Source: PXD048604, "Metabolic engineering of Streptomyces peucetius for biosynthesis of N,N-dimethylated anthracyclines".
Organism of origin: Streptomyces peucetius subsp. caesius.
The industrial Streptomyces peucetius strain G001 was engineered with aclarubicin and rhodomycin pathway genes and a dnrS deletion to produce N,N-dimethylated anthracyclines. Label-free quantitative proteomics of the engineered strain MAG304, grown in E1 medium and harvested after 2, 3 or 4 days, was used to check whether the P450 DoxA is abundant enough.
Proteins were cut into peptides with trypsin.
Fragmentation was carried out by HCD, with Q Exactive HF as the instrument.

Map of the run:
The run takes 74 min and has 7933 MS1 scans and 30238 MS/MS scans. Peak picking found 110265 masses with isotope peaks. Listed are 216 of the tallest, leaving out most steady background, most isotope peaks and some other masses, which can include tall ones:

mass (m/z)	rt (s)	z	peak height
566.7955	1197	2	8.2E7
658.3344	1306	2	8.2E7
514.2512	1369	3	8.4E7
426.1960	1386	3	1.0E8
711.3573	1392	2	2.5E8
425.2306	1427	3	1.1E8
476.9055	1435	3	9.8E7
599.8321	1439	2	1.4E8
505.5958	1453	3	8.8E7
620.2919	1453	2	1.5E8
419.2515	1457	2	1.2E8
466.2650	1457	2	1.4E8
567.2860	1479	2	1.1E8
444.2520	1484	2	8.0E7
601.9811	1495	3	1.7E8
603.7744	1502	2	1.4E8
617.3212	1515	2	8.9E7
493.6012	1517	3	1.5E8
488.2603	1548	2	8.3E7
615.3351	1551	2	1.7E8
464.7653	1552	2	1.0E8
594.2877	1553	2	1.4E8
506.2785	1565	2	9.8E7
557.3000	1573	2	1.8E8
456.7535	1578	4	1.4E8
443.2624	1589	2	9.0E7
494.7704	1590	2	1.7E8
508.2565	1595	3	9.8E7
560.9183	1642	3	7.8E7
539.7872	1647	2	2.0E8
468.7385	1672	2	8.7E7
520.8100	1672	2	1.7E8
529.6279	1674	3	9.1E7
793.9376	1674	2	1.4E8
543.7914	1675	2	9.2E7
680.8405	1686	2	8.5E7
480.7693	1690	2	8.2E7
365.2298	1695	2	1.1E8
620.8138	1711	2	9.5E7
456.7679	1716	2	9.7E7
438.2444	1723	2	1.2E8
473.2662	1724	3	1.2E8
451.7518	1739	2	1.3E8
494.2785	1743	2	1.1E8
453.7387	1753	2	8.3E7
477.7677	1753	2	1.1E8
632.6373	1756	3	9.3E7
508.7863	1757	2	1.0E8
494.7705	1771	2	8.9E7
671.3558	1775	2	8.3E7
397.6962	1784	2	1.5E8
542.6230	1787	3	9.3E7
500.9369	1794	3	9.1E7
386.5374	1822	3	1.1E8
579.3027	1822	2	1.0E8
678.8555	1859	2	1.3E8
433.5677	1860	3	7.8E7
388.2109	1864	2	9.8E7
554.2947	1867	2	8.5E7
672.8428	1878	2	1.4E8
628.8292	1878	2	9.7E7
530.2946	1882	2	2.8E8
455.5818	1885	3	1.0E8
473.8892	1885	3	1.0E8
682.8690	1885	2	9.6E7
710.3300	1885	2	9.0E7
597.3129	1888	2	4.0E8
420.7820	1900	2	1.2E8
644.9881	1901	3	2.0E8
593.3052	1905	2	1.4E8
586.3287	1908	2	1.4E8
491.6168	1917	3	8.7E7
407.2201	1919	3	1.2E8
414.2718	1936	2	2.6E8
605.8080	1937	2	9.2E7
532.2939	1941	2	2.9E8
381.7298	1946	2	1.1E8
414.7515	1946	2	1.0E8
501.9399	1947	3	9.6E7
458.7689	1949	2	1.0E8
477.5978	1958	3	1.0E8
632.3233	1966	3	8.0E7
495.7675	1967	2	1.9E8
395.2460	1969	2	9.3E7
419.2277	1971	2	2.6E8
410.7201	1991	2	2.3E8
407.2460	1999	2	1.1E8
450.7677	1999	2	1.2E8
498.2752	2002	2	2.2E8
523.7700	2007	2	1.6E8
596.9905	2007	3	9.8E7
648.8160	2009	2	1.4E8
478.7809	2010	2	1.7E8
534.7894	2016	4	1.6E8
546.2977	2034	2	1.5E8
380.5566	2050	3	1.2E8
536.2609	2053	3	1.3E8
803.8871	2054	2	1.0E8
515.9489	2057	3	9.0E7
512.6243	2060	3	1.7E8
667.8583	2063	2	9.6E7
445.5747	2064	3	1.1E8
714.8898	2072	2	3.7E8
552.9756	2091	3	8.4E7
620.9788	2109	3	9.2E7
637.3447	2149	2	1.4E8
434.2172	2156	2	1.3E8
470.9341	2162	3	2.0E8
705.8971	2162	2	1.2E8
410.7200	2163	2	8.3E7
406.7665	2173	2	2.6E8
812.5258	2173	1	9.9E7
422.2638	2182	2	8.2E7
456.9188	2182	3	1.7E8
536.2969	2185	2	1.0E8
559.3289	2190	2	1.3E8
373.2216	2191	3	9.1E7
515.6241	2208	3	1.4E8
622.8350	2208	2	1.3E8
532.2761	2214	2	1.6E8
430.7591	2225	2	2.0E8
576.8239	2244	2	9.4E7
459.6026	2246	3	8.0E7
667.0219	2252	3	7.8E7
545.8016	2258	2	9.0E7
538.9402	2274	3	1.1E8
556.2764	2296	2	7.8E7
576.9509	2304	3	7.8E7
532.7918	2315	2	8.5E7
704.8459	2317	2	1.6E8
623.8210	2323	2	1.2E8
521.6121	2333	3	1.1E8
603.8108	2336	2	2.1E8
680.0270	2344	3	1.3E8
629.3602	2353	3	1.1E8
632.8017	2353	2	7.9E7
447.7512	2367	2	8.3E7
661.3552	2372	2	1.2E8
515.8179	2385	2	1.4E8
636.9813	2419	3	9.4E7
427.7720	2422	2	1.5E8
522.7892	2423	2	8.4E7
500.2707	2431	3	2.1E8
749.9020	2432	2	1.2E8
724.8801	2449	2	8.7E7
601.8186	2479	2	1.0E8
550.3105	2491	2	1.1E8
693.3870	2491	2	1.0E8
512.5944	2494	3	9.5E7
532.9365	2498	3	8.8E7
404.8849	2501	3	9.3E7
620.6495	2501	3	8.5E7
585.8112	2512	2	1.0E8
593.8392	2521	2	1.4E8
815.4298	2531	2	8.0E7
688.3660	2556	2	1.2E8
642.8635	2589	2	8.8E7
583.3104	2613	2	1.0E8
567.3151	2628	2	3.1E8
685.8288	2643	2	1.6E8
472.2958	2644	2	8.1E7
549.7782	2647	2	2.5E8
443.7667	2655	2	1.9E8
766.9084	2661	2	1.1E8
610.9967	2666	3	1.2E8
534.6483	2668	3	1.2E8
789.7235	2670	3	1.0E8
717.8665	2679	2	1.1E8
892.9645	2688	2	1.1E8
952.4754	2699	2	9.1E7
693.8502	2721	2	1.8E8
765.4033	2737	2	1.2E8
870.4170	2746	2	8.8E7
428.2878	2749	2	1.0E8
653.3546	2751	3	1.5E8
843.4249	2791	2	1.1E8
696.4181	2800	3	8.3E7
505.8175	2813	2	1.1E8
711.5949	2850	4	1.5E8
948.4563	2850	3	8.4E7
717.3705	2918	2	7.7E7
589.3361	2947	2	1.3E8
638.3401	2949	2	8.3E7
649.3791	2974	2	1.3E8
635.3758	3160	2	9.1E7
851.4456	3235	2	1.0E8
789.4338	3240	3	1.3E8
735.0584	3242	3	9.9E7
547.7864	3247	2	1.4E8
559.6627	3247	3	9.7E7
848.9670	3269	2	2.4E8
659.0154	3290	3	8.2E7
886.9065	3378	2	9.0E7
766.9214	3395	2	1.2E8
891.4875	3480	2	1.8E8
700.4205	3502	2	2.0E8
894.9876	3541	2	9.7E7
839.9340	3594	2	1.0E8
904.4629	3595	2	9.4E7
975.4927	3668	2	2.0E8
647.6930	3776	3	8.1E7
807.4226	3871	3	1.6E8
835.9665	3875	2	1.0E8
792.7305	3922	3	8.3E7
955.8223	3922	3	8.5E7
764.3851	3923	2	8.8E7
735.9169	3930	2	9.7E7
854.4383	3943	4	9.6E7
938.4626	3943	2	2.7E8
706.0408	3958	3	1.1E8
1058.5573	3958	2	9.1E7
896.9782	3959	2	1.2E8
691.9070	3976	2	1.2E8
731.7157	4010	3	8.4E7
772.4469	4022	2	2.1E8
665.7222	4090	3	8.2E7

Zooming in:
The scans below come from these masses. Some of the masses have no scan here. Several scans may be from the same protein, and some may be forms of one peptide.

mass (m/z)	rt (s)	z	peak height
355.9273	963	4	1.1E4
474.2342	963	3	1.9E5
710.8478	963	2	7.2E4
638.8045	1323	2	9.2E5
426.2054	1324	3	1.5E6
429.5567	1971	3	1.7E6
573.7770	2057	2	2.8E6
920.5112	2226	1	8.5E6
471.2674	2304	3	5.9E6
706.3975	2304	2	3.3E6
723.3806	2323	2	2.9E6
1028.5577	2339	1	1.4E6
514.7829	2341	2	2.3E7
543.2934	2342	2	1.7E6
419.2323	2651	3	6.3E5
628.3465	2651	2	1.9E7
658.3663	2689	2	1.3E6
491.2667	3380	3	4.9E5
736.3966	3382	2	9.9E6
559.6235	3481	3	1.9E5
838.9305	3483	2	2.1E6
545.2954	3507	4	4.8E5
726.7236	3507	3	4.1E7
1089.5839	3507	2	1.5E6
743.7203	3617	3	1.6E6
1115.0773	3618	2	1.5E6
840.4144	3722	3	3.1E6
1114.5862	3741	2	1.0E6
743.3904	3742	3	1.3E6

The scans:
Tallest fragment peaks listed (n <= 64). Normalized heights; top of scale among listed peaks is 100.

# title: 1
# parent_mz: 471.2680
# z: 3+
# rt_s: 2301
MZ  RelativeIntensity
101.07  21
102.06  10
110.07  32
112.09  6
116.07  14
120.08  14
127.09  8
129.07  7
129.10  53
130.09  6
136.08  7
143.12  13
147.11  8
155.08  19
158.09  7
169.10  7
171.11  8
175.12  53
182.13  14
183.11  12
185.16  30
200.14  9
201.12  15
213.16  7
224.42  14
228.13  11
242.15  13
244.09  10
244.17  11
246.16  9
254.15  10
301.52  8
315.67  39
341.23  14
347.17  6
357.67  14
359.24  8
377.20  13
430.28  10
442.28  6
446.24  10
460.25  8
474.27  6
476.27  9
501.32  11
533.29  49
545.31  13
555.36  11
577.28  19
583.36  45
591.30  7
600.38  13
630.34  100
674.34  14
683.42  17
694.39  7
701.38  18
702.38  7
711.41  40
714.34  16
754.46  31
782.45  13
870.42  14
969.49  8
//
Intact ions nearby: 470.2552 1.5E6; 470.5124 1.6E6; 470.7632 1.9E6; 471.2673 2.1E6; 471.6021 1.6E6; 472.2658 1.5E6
Fragment ions:
y1 175.12
y2 246.16
y3 377.20
y4 476.27
y5 533.29
y6 630.34
y6++ 315.67
y7 701.38
b3 341.23
b5 583.36
b6 711.41
b7 782.45
y1-NH3 158.09
b6-NH3 694.39
b9-NH3++ 460.25
a5 555.36
a7 754.46
internal PGV 254.15
imm(Q) 101.07
imm(E) 102.06
imm(R-NH3) 112.09
Interpretation: RALELQAPGVMAR [near certain]

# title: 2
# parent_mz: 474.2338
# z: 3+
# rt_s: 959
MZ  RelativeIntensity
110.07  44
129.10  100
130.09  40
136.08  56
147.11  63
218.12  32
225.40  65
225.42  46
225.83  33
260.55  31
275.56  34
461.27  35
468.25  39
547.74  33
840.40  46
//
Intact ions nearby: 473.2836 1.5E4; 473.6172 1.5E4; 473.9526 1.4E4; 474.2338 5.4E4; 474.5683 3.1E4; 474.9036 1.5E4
Fragment ions:
y1 147.11
y4 468.25
y7 840.40
y1-H2O 129.10
y1-NH3 130.09
b4-NH3++ 218.12
b10-NH3++ 547.74
imm(H) 110.07
imm(Y) 136.08
Interpretation: KSVHEPM[Oxidation]QTGYK [very likely]

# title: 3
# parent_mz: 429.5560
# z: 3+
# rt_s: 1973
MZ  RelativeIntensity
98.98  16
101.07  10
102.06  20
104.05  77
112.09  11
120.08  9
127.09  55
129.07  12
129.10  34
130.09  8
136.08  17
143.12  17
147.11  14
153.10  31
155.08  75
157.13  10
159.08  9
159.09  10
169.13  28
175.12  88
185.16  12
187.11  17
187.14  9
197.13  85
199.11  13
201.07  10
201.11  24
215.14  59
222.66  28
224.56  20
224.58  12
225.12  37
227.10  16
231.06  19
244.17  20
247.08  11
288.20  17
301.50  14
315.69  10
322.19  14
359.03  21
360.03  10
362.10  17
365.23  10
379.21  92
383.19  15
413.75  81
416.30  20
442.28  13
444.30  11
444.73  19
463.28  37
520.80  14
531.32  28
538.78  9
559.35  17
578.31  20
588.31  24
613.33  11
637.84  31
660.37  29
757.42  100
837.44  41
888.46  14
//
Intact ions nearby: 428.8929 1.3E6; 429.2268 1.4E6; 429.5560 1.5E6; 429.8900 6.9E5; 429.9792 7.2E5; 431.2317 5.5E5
Fragment ions:
y1 175.12
y3 444.30
y3++ 222.66
y5++ 315.69
y6++ 365.23
y7++ 413.75
y8++ 463.28
y9++ 520.80
y10++ 578.31
b2 247.08
b3 362.10
y5-NH3 613.33
internal PVAD 383.19
imm(M) 104.05
imm(R-NH3) 112.09
Interpretation: MDDVPVADIRR [near certain]

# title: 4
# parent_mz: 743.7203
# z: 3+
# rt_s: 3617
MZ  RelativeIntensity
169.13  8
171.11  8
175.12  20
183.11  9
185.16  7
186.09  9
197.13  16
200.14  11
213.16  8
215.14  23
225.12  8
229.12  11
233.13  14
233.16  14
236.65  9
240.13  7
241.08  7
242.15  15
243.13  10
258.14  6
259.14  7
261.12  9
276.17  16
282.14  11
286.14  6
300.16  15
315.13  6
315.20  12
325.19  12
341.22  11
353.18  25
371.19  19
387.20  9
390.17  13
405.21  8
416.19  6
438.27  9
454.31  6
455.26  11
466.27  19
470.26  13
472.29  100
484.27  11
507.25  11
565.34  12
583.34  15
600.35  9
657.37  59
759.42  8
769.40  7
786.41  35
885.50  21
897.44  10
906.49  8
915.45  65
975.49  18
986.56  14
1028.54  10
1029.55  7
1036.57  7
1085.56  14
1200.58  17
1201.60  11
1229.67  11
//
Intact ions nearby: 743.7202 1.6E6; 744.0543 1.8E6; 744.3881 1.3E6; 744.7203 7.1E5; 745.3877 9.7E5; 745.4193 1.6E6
Fragment ions:
y1 175.12
y2 276.17
y4 472.29
y4++ 236.65
y5 600.35
y6 657.37
y7 786.41
y8 915.45
y9 1028.54
y10 1085.56
y11 1200.58
b2 243.13
b3 300.16
b4 371.19
b5 484.27
b6 583.34
b10 1029.55
b12 1201.60
y2-NH3 259.14
y4-NH3 455.26
y8-H2O 897.44
b2-H2O 225.12
b3-H2O 282.14
b4-H2O 353.18
b5-H2O 466.27
b6-H2O 565.34
a2 215.14
internal PV-CO 169.13
internal IG 171.11
internal IV-CO 185.16
internal GQ 186.09
internal PV 197.13
internal IV 213.16
internal IGA 242.15
internal N[Deamidated]GI 286.14
internal EGQ 315.13
internal QPV 325.19
internal GAIV 341.22
Interpretation: EIGAIVLGEFN[Deamidated]GIEEGQPVTR [near certain]

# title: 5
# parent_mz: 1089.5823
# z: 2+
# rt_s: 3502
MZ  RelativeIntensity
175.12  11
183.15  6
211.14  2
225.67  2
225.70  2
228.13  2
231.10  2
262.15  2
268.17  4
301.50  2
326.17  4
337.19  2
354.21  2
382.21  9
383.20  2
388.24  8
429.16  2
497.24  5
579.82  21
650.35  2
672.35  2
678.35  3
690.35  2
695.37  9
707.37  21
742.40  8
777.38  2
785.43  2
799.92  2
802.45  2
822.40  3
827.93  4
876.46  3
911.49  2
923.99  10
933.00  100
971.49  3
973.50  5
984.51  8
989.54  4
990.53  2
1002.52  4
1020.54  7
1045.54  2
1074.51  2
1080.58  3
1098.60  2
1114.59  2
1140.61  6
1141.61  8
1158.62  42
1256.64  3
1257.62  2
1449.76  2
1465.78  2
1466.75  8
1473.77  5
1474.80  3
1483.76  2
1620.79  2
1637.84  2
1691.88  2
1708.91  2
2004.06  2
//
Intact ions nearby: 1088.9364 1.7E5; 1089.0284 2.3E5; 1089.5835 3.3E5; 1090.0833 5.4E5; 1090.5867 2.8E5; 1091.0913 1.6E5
Fragment ions:
y1 175.12
y3 388.24
y7 802.45
y11 1158.62
y11++ 579.82
y14 1483.76
y14++ 742.40
y16++ 827.93
y18++ 933.00
y19++ 990.53
b7 695.37
b10 1020.54
b20 2004.06
b20++ 1002.52
y6-NH3 672.35
y7-NH3 785.43
y9-NH3 971.49
y11-H2O 1140.61
y11-NH3 1141.61
y12-NH3 1256.64
y14-H2O 1465.78
y14-NH3 1466.75
y16-NH3 1637.84
y18-H2O++ 923.99
b7-NH3 678.35
precursor-H2O++ 1080.58
internal PL-CO 183.15
internal PL 211.14
internal GLG 228.13
internal TE 231.10
internal PLG 268.17
internal DPL 326.17
internal PLGN 382.21
Interpretation: VVDPLGNPIDGLGEIATEGRR [very likely]

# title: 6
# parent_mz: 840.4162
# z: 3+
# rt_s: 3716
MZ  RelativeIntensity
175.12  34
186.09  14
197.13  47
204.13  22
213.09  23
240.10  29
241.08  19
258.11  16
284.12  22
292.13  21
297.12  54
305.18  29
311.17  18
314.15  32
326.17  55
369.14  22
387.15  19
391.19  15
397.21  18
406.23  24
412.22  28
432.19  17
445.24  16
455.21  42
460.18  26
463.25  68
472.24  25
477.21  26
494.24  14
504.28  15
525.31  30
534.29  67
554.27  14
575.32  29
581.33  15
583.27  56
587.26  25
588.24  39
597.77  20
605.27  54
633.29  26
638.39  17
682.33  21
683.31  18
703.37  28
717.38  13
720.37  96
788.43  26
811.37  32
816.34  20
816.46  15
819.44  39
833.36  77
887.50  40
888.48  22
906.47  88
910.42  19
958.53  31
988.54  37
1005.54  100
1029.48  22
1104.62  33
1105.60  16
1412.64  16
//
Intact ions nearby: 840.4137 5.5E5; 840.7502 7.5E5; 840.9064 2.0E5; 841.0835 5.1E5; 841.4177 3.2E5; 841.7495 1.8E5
Fragment ions:
y2 204.13
y3 305.18
y4 406.23
y5 463.25
y6 534.29
y7 720.37
y8 819.44
y9 906.47
y10 1005.54
y11 1104.62
b2 186.09
b3 314.15
b4 477.21
b5 605.27
b7 833.36
b9 1029.48
y5-H2O 445.24
b3-NH3 297.12
b4-NH3 460.18
b5-H2O 587.26
b5-NH3 588.24
b7-NH3 816.34
internal PV 197.13
internal EQ-H2O 240.10
internal EQ 258.11
internal QY 292.13
internal PVE 326.17
internal EEQ-H2O 369.14
internal EEQ 387.15
internal PVEE 455.21
internal PMPVE 554.27
internal PVEEQ 583.27
Interpretation: QGQYQPMPVEEQVVSVWAGTTGK [near certain]

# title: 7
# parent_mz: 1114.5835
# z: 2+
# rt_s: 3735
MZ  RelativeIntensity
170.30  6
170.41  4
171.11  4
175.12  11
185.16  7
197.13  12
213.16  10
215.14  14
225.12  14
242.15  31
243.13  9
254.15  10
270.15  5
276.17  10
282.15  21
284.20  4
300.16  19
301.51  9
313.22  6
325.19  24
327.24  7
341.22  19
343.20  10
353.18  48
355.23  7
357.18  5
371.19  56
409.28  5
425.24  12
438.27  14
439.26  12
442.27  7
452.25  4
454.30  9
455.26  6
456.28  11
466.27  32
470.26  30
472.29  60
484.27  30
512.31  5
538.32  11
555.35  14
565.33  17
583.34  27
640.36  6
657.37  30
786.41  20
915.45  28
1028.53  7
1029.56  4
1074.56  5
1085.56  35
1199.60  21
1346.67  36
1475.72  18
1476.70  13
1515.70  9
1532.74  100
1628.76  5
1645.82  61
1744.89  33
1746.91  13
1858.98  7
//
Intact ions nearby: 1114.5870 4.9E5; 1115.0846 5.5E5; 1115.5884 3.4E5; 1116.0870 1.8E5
Against scan 4, the neutral mass is about 0.99 Da lighter. Shared peaks include that scan's y1, y2, y4, y6, y7, y8, y9 and y10. Moved by the same mass: that scan's y11 to 1199.60.
Fragment ions:
y1 175.12
y2 276.17
y4 472.29
y6 657.37
y7 786.41
y8 915.45
y9 1028.53
y10 1085.56
y11 1199.60
y12 1346.67
y13 1475.72
y14 1532.74
y15 1645.82
y16 1744.89
b2 243.13
b3 300.16
b4 371.19
b5 484.27
b6 583.34
b10 1029.56
y4-NH3 455.26
y14-NH3 1515.70
b2-H2O 225.12
b3-H2O 282.15
b4-H2O 353.18
b5-H2O 466.27
b6-H2O 565.33
a2 215.14
a4 343.20
a5 456.28
a6 555.35
internal IG 171.11
internal IV-CO 185.16
internal PV 197.13
internal IV 213.16
internal IGA 242.15
internal AIV 284.20
internal QPV 325.19
internal GAIV 341.22
internal IGAI 355.23
Interpretation: EIGAIVLGEFNGIEEGQPVTR [near certain]

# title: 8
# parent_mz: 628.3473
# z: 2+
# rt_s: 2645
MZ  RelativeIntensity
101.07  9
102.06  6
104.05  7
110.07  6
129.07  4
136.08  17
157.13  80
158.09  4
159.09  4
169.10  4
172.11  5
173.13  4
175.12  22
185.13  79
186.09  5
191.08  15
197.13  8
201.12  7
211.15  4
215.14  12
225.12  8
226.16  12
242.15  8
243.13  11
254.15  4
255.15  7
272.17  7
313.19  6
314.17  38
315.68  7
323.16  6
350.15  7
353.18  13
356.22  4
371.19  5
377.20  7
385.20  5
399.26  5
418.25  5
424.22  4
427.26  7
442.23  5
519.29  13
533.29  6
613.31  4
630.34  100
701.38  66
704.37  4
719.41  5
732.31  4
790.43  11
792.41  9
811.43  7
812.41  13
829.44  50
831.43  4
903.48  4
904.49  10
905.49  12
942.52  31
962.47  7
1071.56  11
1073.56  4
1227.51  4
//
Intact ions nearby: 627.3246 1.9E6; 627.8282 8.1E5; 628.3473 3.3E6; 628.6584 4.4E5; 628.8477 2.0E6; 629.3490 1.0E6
Against scan 1, the neutral mass is about 156.10 Da lighter. Recurring here: that scan's y1, y3, y5, y6, y6++ and y7. Moved by the same mass: that scan's b3 to 185.13 (b2 here), b5 to 427.26 (b4 here).
Fragment ions:
y1 175.12
y3 377.20
y5 533.29
y6 630.34
y6++ 315.68
y7 701.38
y8 829.44
y9 942.52
y10 1071.56
b2 185.13
b3 314.17
b4 427.26
y1-NH3 158.09
y6-NH3 613.31
y8-NH3 812.41
a2 157.13
internal AP 169.10
internal LE-CO 215.14
internal LE-H2O 225.12
internal LQ 242.15
internal LE 243.13
internal PGV 254.15
internal LQA 313.19
internal ELQ-H2O 353.18
internal LEL 356.22
internal ELQ 371.19
internal ELQA 442.23
imm(Q) 101.07
imm(E) 102.06
imm(M) 104.05
Interpretation: ALELQAPGVMAR [near certain]

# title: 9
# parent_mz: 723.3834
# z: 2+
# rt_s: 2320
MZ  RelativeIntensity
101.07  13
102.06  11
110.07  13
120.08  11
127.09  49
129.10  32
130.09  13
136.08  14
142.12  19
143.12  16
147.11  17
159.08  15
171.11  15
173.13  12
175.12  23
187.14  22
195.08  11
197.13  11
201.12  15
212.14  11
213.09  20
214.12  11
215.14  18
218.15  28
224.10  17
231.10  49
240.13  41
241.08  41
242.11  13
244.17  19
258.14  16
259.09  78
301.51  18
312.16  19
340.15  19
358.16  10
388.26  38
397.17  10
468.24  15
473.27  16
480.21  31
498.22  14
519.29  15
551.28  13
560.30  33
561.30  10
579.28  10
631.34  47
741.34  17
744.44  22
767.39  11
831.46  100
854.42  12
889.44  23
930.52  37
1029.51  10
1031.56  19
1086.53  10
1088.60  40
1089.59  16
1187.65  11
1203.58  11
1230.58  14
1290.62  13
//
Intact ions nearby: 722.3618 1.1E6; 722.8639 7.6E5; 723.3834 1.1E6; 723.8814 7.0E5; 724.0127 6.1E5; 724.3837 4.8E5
Fragment ions:
y1 147.11
y2 218.15
y4 388.26
y6 560.30
y7 631.34
y9 831.46
y10 930.52
y12 1088.60
y13 1187.65
b2 259.09
b3 358.16
y1-H2O 129.10
y1-NH3 130.09
y2-NH3 201.12
b2-H2O 241.08
b3-H2O 340.15
b4-H2O 397.17
b5-H2O 498.22
a1 102.06
a2 231.10
internal GI-CO 143.12
internal GT 159.08
internal GI 171.11
internal VGT-H2O 240.13
internal VGT 258.14
Interpretation: EEVGTVSLAGDGIAK [likely] or EEVGTVTVAGDGIAK [long shot]
Different peptides fit this precursor.

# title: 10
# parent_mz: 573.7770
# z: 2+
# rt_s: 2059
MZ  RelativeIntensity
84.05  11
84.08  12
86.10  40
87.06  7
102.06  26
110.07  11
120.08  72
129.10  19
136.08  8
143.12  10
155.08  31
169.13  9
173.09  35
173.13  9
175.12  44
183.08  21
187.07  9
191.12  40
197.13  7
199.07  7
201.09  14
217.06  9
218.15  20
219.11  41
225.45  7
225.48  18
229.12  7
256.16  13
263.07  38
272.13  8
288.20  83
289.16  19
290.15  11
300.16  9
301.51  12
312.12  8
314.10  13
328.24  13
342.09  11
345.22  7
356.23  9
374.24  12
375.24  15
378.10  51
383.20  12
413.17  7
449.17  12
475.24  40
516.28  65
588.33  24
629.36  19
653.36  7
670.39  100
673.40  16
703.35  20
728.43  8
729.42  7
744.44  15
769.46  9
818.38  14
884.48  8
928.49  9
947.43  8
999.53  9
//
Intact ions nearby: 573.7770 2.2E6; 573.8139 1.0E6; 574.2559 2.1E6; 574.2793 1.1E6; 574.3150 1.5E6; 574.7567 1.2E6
Fragment ions:
y1 175.12
y2 288.20
y6 670.39
y7 769.46
y8 884.48
y9 999.53
b2 263.07
b3 378.10
y6-NH3 653.36
b2-CH4SO 199.07
b3-CH4SO 314.10
internal ADI 300.16
imm(L/I) 86.10
Interpretation: M[Oxidation]DDVPVADIR [near certain]
Another precursor seems to contribute: EAEDDLWNR (2+, m/z 574.26): b2 201.09, y2 289.16, y3 475.24, y4 588.33, y5 703.35, y6 818.38, y7 947.43

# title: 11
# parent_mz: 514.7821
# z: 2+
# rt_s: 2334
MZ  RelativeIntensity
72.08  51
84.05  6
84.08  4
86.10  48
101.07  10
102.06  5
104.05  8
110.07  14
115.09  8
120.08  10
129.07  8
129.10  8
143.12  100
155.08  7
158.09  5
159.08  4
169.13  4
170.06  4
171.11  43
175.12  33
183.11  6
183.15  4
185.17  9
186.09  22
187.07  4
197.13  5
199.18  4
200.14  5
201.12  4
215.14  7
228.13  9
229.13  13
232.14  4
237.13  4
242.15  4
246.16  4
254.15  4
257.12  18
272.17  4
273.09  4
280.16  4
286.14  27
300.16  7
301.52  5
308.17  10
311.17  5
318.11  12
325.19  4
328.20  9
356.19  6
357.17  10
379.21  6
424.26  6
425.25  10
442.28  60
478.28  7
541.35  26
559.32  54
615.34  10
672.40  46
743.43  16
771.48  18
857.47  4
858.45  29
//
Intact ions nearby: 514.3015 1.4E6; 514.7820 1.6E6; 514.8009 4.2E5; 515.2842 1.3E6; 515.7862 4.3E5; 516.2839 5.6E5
Fragment ions:
y1 175.12
y2 232.14
y4 442.28
y5 541.35
y7 743.43
y8 858.45
b2 171.11
b3 286.14
b4 357.17
y1-NH3 158.09
y3-NH3 328.20
y4-NH3 425.25
a2 143.12
internal DA-CO 159.08
internal VP-CO 169.13
internal DA 187.07
internal VP 197.13
internal DAM 318.11
imm(V) 72.08
imm(L/I) 86.10
imm(M) 104.05
Interpretation: AVDAMVPIGR [near certain]
Another precursor seems to contribute: GAGAVLPSLSR (2+, m/z 514.30): b2 129.07, b3 186.09, b4 257.12, b5 356.19, y5 559.32, y7 771.48

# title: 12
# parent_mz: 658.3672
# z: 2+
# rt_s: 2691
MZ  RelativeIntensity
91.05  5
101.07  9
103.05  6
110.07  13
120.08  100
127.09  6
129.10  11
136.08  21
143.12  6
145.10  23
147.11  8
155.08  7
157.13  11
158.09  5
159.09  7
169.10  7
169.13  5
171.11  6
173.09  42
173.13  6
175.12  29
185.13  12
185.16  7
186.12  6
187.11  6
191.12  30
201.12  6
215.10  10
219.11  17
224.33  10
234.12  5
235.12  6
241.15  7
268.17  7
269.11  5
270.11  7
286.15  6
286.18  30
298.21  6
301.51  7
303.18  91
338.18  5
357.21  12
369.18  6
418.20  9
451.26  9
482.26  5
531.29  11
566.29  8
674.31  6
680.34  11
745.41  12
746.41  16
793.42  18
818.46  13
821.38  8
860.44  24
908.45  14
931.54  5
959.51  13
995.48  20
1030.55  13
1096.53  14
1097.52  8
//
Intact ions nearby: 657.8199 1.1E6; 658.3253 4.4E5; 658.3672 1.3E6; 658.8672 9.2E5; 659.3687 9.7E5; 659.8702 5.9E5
Fragment ions:
y1 175.12
y2 303.18
y3 418.20
y4 531.29
y6 745.41
y7 860.44
y8 959.51
y9 1030.55
b2 173.09
b3 286.18
b4 357.21
y1-NH3 158.09
y2-NH3 286.15
b2-H2O 155.08
b3-H2O 268.17
a2 145.10
imm(Q) 101.07
Interpretation: TALAVDTIIN[Deamidated]QR [near certain]

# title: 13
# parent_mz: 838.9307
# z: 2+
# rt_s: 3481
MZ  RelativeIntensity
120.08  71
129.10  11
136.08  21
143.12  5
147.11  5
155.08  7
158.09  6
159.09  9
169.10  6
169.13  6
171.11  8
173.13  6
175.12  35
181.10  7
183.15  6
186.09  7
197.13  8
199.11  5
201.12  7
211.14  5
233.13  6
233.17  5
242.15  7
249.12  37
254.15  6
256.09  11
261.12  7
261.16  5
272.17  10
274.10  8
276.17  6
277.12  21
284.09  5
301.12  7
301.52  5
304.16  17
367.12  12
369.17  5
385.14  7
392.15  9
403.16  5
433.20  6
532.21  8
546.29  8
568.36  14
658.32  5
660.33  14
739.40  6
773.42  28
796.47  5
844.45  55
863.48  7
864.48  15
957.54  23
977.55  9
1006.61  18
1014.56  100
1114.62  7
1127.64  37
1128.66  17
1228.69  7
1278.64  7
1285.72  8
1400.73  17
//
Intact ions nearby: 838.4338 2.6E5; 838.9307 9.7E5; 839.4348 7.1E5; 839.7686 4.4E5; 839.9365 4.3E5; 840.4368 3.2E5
Fragment ions:
y1 175.12
y2 304.16
y3 433.20
y4 546.29
y5 660.33
y6 773.42
y7 844.45
y8 957.54
y9 1014.56
y10 1127.64
y11 1228.69
y12 1285.72
y13 1400.73
b2 277.12
b3 392.15
y1-NH3 158.09
b5-H2O 532.21
a2 249.12
internal LG-CO 143.12
internal LG 171.11
internal GLA 242.15
internal DGT-H2O 256.09
internal DGT 274.10
imm(F) 120.08
Interpretation: FEDGTLGLALNLEER [near certain]

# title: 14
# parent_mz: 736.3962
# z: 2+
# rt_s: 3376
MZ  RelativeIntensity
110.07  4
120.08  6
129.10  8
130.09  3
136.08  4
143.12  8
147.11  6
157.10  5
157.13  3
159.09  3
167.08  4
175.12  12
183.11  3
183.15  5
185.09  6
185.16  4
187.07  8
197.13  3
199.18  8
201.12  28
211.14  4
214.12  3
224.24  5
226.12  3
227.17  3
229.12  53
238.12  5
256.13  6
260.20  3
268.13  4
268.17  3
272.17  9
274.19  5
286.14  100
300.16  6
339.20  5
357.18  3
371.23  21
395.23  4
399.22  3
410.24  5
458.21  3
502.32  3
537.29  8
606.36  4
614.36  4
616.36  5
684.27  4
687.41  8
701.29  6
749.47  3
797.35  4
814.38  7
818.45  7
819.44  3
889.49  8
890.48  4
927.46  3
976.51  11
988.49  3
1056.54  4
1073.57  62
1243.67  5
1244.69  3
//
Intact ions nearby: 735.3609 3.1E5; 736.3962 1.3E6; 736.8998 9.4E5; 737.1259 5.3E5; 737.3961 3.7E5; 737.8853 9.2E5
Fragment ions:
y1 147.11
y2 260.20
y4 502.32
y5 616.36
y6 687.41
y7 818.45
y8 889.49
y9 976.51
y10 1073.57
y10++ 537.29
y12 1243.67
b2 229.12
b3 286.14
b4 399.22
y1-H2O 129.10
y1-NH3 130.09
y10-NH3 1056.54
b3-H2O 268.13
a2 201.12
a4 371.23
internal PS-CO 157.10
internal PS-H2O 167.08
internal LP-CO 183.15
internal PS 185.09
internal EG 187.07
internal LL-CO 199.18
internal LP 211.14
internal LL 227.17
internal PSA-H2O 238.12
internal PSA 256.13
internal GLP 268.17
internal EGL 300.16
internal NEL 357.18
internal PSAMA 458.21
Interpretation: VEGLPSAMANELLK [near certain]

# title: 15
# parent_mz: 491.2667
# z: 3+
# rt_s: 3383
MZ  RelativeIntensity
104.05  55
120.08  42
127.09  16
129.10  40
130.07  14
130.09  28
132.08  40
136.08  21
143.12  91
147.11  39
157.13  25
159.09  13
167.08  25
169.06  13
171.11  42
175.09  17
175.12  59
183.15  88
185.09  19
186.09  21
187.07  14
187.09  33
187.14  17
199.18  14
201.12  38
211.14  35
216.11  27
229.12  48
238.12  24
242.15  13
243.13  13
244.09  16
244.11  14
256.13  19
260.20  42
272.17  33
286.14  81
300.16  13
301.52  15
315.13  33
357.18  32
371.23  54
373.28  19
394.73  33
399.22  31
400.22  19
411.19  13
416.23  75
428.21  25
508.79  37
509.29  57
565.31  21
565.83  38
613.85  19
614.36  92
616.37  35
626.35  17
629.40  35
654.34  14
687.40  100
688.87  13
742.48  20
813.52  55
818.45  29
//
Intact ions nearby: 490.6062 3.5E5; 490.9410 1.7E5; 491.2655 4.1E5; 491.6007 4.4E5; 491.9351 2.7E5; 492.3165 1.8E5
The same neutral mass as scan 14, at another charge and at about the same time. The peaks in common include that scan's b2, b3, b4, y1, y2, y5, y6 and y7.
Fragment ions:
y1 147.11
y2 260.20
y3 373.28
y3++ 187.14
y5 616.37
y6 687.40
y7 818.45
b2 229.12
b3 286.14
b4 399.22
b7 654.34
y1-H2O 129.10
y1-NH3 130.09
a2 201.12
a4 371.23
a7 626.35
internal PSA-H2O 238.12
internal PSA 256.13
internal EGL 300.16
internal ANE 315.13
internal NEL 357.18
internal ANEL 428.21
imm(M) 104.05
Interpretation: VEGLPSAMANELLK [near certain]

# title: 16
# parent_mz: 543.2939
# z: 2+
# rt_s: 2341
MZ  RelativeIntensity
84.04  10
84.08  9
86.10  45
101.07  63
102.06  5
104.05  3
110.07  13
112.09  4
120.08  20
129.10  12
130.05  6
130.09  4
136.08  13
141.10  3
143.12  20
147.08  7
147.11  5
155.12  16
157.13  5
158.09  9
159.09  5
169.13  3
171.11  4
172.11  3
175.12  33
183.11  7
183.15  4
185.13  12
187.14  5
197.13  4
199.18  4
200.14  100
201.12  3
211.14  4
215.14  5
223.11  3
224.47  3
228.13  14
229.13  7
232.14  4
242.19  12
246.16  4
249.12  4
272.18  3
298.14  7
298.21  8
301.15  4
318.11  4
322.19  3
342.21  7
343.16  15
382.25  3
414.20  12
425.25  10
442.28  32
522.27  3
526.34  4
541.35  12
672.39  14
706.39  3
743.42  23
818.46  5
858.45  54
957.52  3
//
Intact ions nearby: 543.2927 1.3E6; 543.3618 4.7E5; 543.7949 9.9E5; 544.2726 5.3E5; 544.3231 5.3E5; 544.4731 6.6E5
Relative to scan 11, this peptide measures about 57.02 Da heavier. The peaks in common include that scan's y1, y2, y4, y5, y7 and y8. Shifted by that mass: that scan's b2 to 228.13, b3 to 343.16, b4 to 414.20.
Fragment ions:
y1 175.12
y2 232.14
y4 442.28
y5 541.35
y6 672.39
y7 743.42
y8 858.45
y9 957.52
b2 228.13
b3 343.16
b4 414.20
y1-NH3 158.09
y4-NH3 425.25
a1 101.07
a2 200.14
internal IG-CO 143.12
internal VP-CO 169.13
internal IG 171.11
internal PI-CO 183.15
internal VP 197.13
internal PI 211.14
internal DAM 318.11
imm(L/I) 86.10
imm(M) 104.05
imm(R-NH3) 112.09
Interpretation: [Carbamidomethyl]-AVDAMVPIGR [very likely]

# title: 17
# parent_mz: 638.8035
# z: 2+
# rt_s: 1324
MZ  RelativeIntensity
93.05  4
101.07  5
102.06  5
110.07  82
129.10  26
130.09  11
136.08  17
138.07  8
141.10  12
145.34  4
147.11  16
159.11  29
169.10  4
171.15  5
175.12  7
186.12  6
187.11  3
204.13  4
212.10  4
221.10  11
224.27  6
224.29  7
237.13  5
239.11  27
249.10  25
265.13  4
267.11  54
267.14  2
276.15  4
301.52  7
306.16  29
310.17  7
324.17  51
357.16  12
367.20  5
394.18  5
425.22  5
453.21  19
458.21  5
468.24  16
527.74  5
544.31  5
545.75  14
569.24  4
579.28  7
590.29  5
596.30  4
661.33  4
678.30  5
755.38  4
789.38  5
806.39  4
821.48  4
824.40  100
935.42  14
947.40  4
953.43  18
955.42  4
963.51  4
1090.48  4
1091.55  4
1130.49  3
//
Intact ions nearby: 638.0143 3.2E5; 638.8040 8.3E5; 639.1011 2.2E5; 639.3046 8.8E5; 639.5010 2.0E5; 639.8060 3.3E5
Fragment ions:
y1 147.11
y2 310.17
y3 367.20
y4 468.24
y5 596.30
y7 824.40
y8 953.43
y9++ 545.75
b2 187.11
b3 324.17
b4 453.21
b10 1130.49
y1-H2O 129.10
y1-NH3 130.09
y7-H2O 806.39
y8-H2O 935.42
b2-H2O 169.10
b3-H2O 306.16
a2 159.11
internal VH 237.13
internal HE-CO 239.11
internal HE-H2O 249.10
internal HE 267.11
internal PMQ 357.16
internal PMQT 458.21
imm(Q) 101.07
imm(E) 102.06
imm(H) 110.07
imm(Y) 136.08
Interpretation: SVHEPMQTGYK [near certain]

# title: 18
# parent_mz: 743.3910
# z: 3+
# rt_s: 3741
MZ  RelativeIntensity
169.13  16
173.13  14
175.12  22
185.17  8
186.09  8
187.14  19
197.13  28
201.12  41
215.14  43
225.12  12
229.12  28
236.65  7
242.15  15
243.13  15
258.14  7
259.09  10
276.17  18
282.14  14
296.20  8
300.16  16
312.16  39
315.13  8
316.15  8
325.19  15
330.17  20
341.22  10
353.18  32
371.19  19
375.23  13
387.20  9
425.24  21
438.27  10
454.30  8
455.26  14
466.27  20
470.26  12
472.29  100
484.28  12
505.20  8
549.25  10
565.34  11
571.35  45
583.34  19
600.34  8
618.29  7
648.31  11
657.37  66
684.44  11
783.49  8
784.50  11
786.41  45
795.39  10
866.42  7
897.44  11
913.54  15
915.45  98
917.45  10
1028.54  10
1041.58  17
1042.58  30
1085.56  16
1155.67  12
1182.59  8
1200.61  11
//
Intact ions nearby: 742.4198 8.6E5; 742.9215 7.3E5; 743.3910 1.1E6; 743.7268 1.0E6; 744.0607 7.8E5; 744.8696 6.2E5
Same neutral mass as scan 7, in a different charge state and at about the same time. Shared peaks include scan 7's y1, y2, y4, y6, y7, y8, y9 and y10.
Fragment ions:
y1 175.12
y2 276.17
y4 472.29
y4++ 236.65
y5 600.34
y6 657.37
y7 786.41
y8 915.45
y9 1028.54
y10 1085.56
b2 243.13
b3 300.16
b4 371.19
b5 484.28
b6 583.34
y4-NH3 455.26
y8-H2O 897.44
b2-H2O 225.12
b3-H2O 282.14
b4-H2O 353.18
b5-H2O 466.27
b6-H2O 565.34
a2 215.14
internal PV-CO 169.13
internal VT-CO 173.13
internal GQ 186.09
internal PV 197.13
internal VT 201.12
internal IGA 242.15
internal EE 259.09
internal EGQ 315.13
internal QPV 325.19
internal GAIV 341.22
Interpretation: EIGAIVLGEFNGIEEGQPVTR [near certain]

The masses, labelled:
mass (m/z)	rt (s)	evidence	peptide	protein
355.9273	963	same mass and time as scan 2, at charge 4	KSVHEPM[Oxidation]QTGYK	atpA
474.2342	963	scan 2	KSVHEPM[Oxidation]QTGYK	atpA
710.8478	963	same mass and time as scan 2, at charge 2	KSVHEPM[Oxidation]QTGYK	atpA
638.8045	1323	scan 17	SVHEPMQTGYK	atpA
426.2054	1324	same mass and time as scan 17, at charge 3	SVHEPMQTGYK	atpA
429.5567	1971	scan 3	MDDVPVADIRR	atpA
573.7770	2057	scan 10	M[Oxidation]DDVPVADIR	atpA
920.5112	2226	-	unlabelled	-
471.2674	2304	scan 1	RALELQAPGVMAR	atpA
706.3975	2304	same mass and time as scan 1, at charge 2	RALELQAPGVMAR	atpA
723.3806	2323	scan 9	EEVGTVSLAGDGIAK (uncertain)	atpA, if the peptide is right
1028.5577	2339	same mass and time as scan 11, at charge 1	AVDAMVPIGR	atpA
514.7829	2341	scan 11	AVDAMVPIGR	atpA
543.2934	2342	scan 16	[Carbamidomethyl]-AVDAMVPIGR	atpA
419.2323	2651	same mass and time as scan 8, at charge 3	ALELQAPGVMAR	atpA
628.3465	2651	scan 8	ALELQAPGVMAR	atpA
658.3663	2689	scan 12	TALAVDTIIN[Deamidated]QR	atpA
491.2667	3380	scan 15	VEGLPSAMANELLK	atpA
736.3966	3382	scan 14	VEGLPSAMANELLK	atpA
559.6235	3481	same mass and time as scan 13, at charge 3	FEDGTLGLALNLEER	atpA
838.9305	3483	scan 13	FEDGTLGLALNLEER	atpA
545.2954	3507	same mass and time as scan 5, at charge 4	VVDPLGNPIDGLGEIATEGRR	atpA
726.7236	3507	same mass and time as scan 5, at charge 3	VVDPLGNPIDGLGEIATEGRR	atpA
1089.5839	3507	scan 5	VVDPLGNPIDGLGEIATEGRR	atpA
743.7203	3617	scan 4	EIGAIVLGEFN[Deamidated]GIEEGQPVTR	atpA
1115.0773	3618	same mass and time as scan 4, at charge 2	EIGAIVLGEFN[Deamidated]GIEEGQPVTR	atpA
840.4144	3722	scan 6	QGQYQPMPVEEQVVSVWAGTTGK	atpA
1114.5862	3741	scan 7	EIGAIVLGEFNGIEEGQPVTR	atpA
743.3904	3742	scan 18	EIGAIVLGEFNGIEEGQPVTR	atpA

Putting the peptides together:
- Scans 1, 2, 3, 4, 5, 6, 7, 8, 10, 11, 12, 13, 14, 15, 16, 17 and 18: 13 peptides of ATP synthase subunit alpha (atpA, A0ABY6IC07). These scans cover residues 45-94, 111-165, 180-191 and 434-467 of its 530 residues. Scan 9 may belong here too.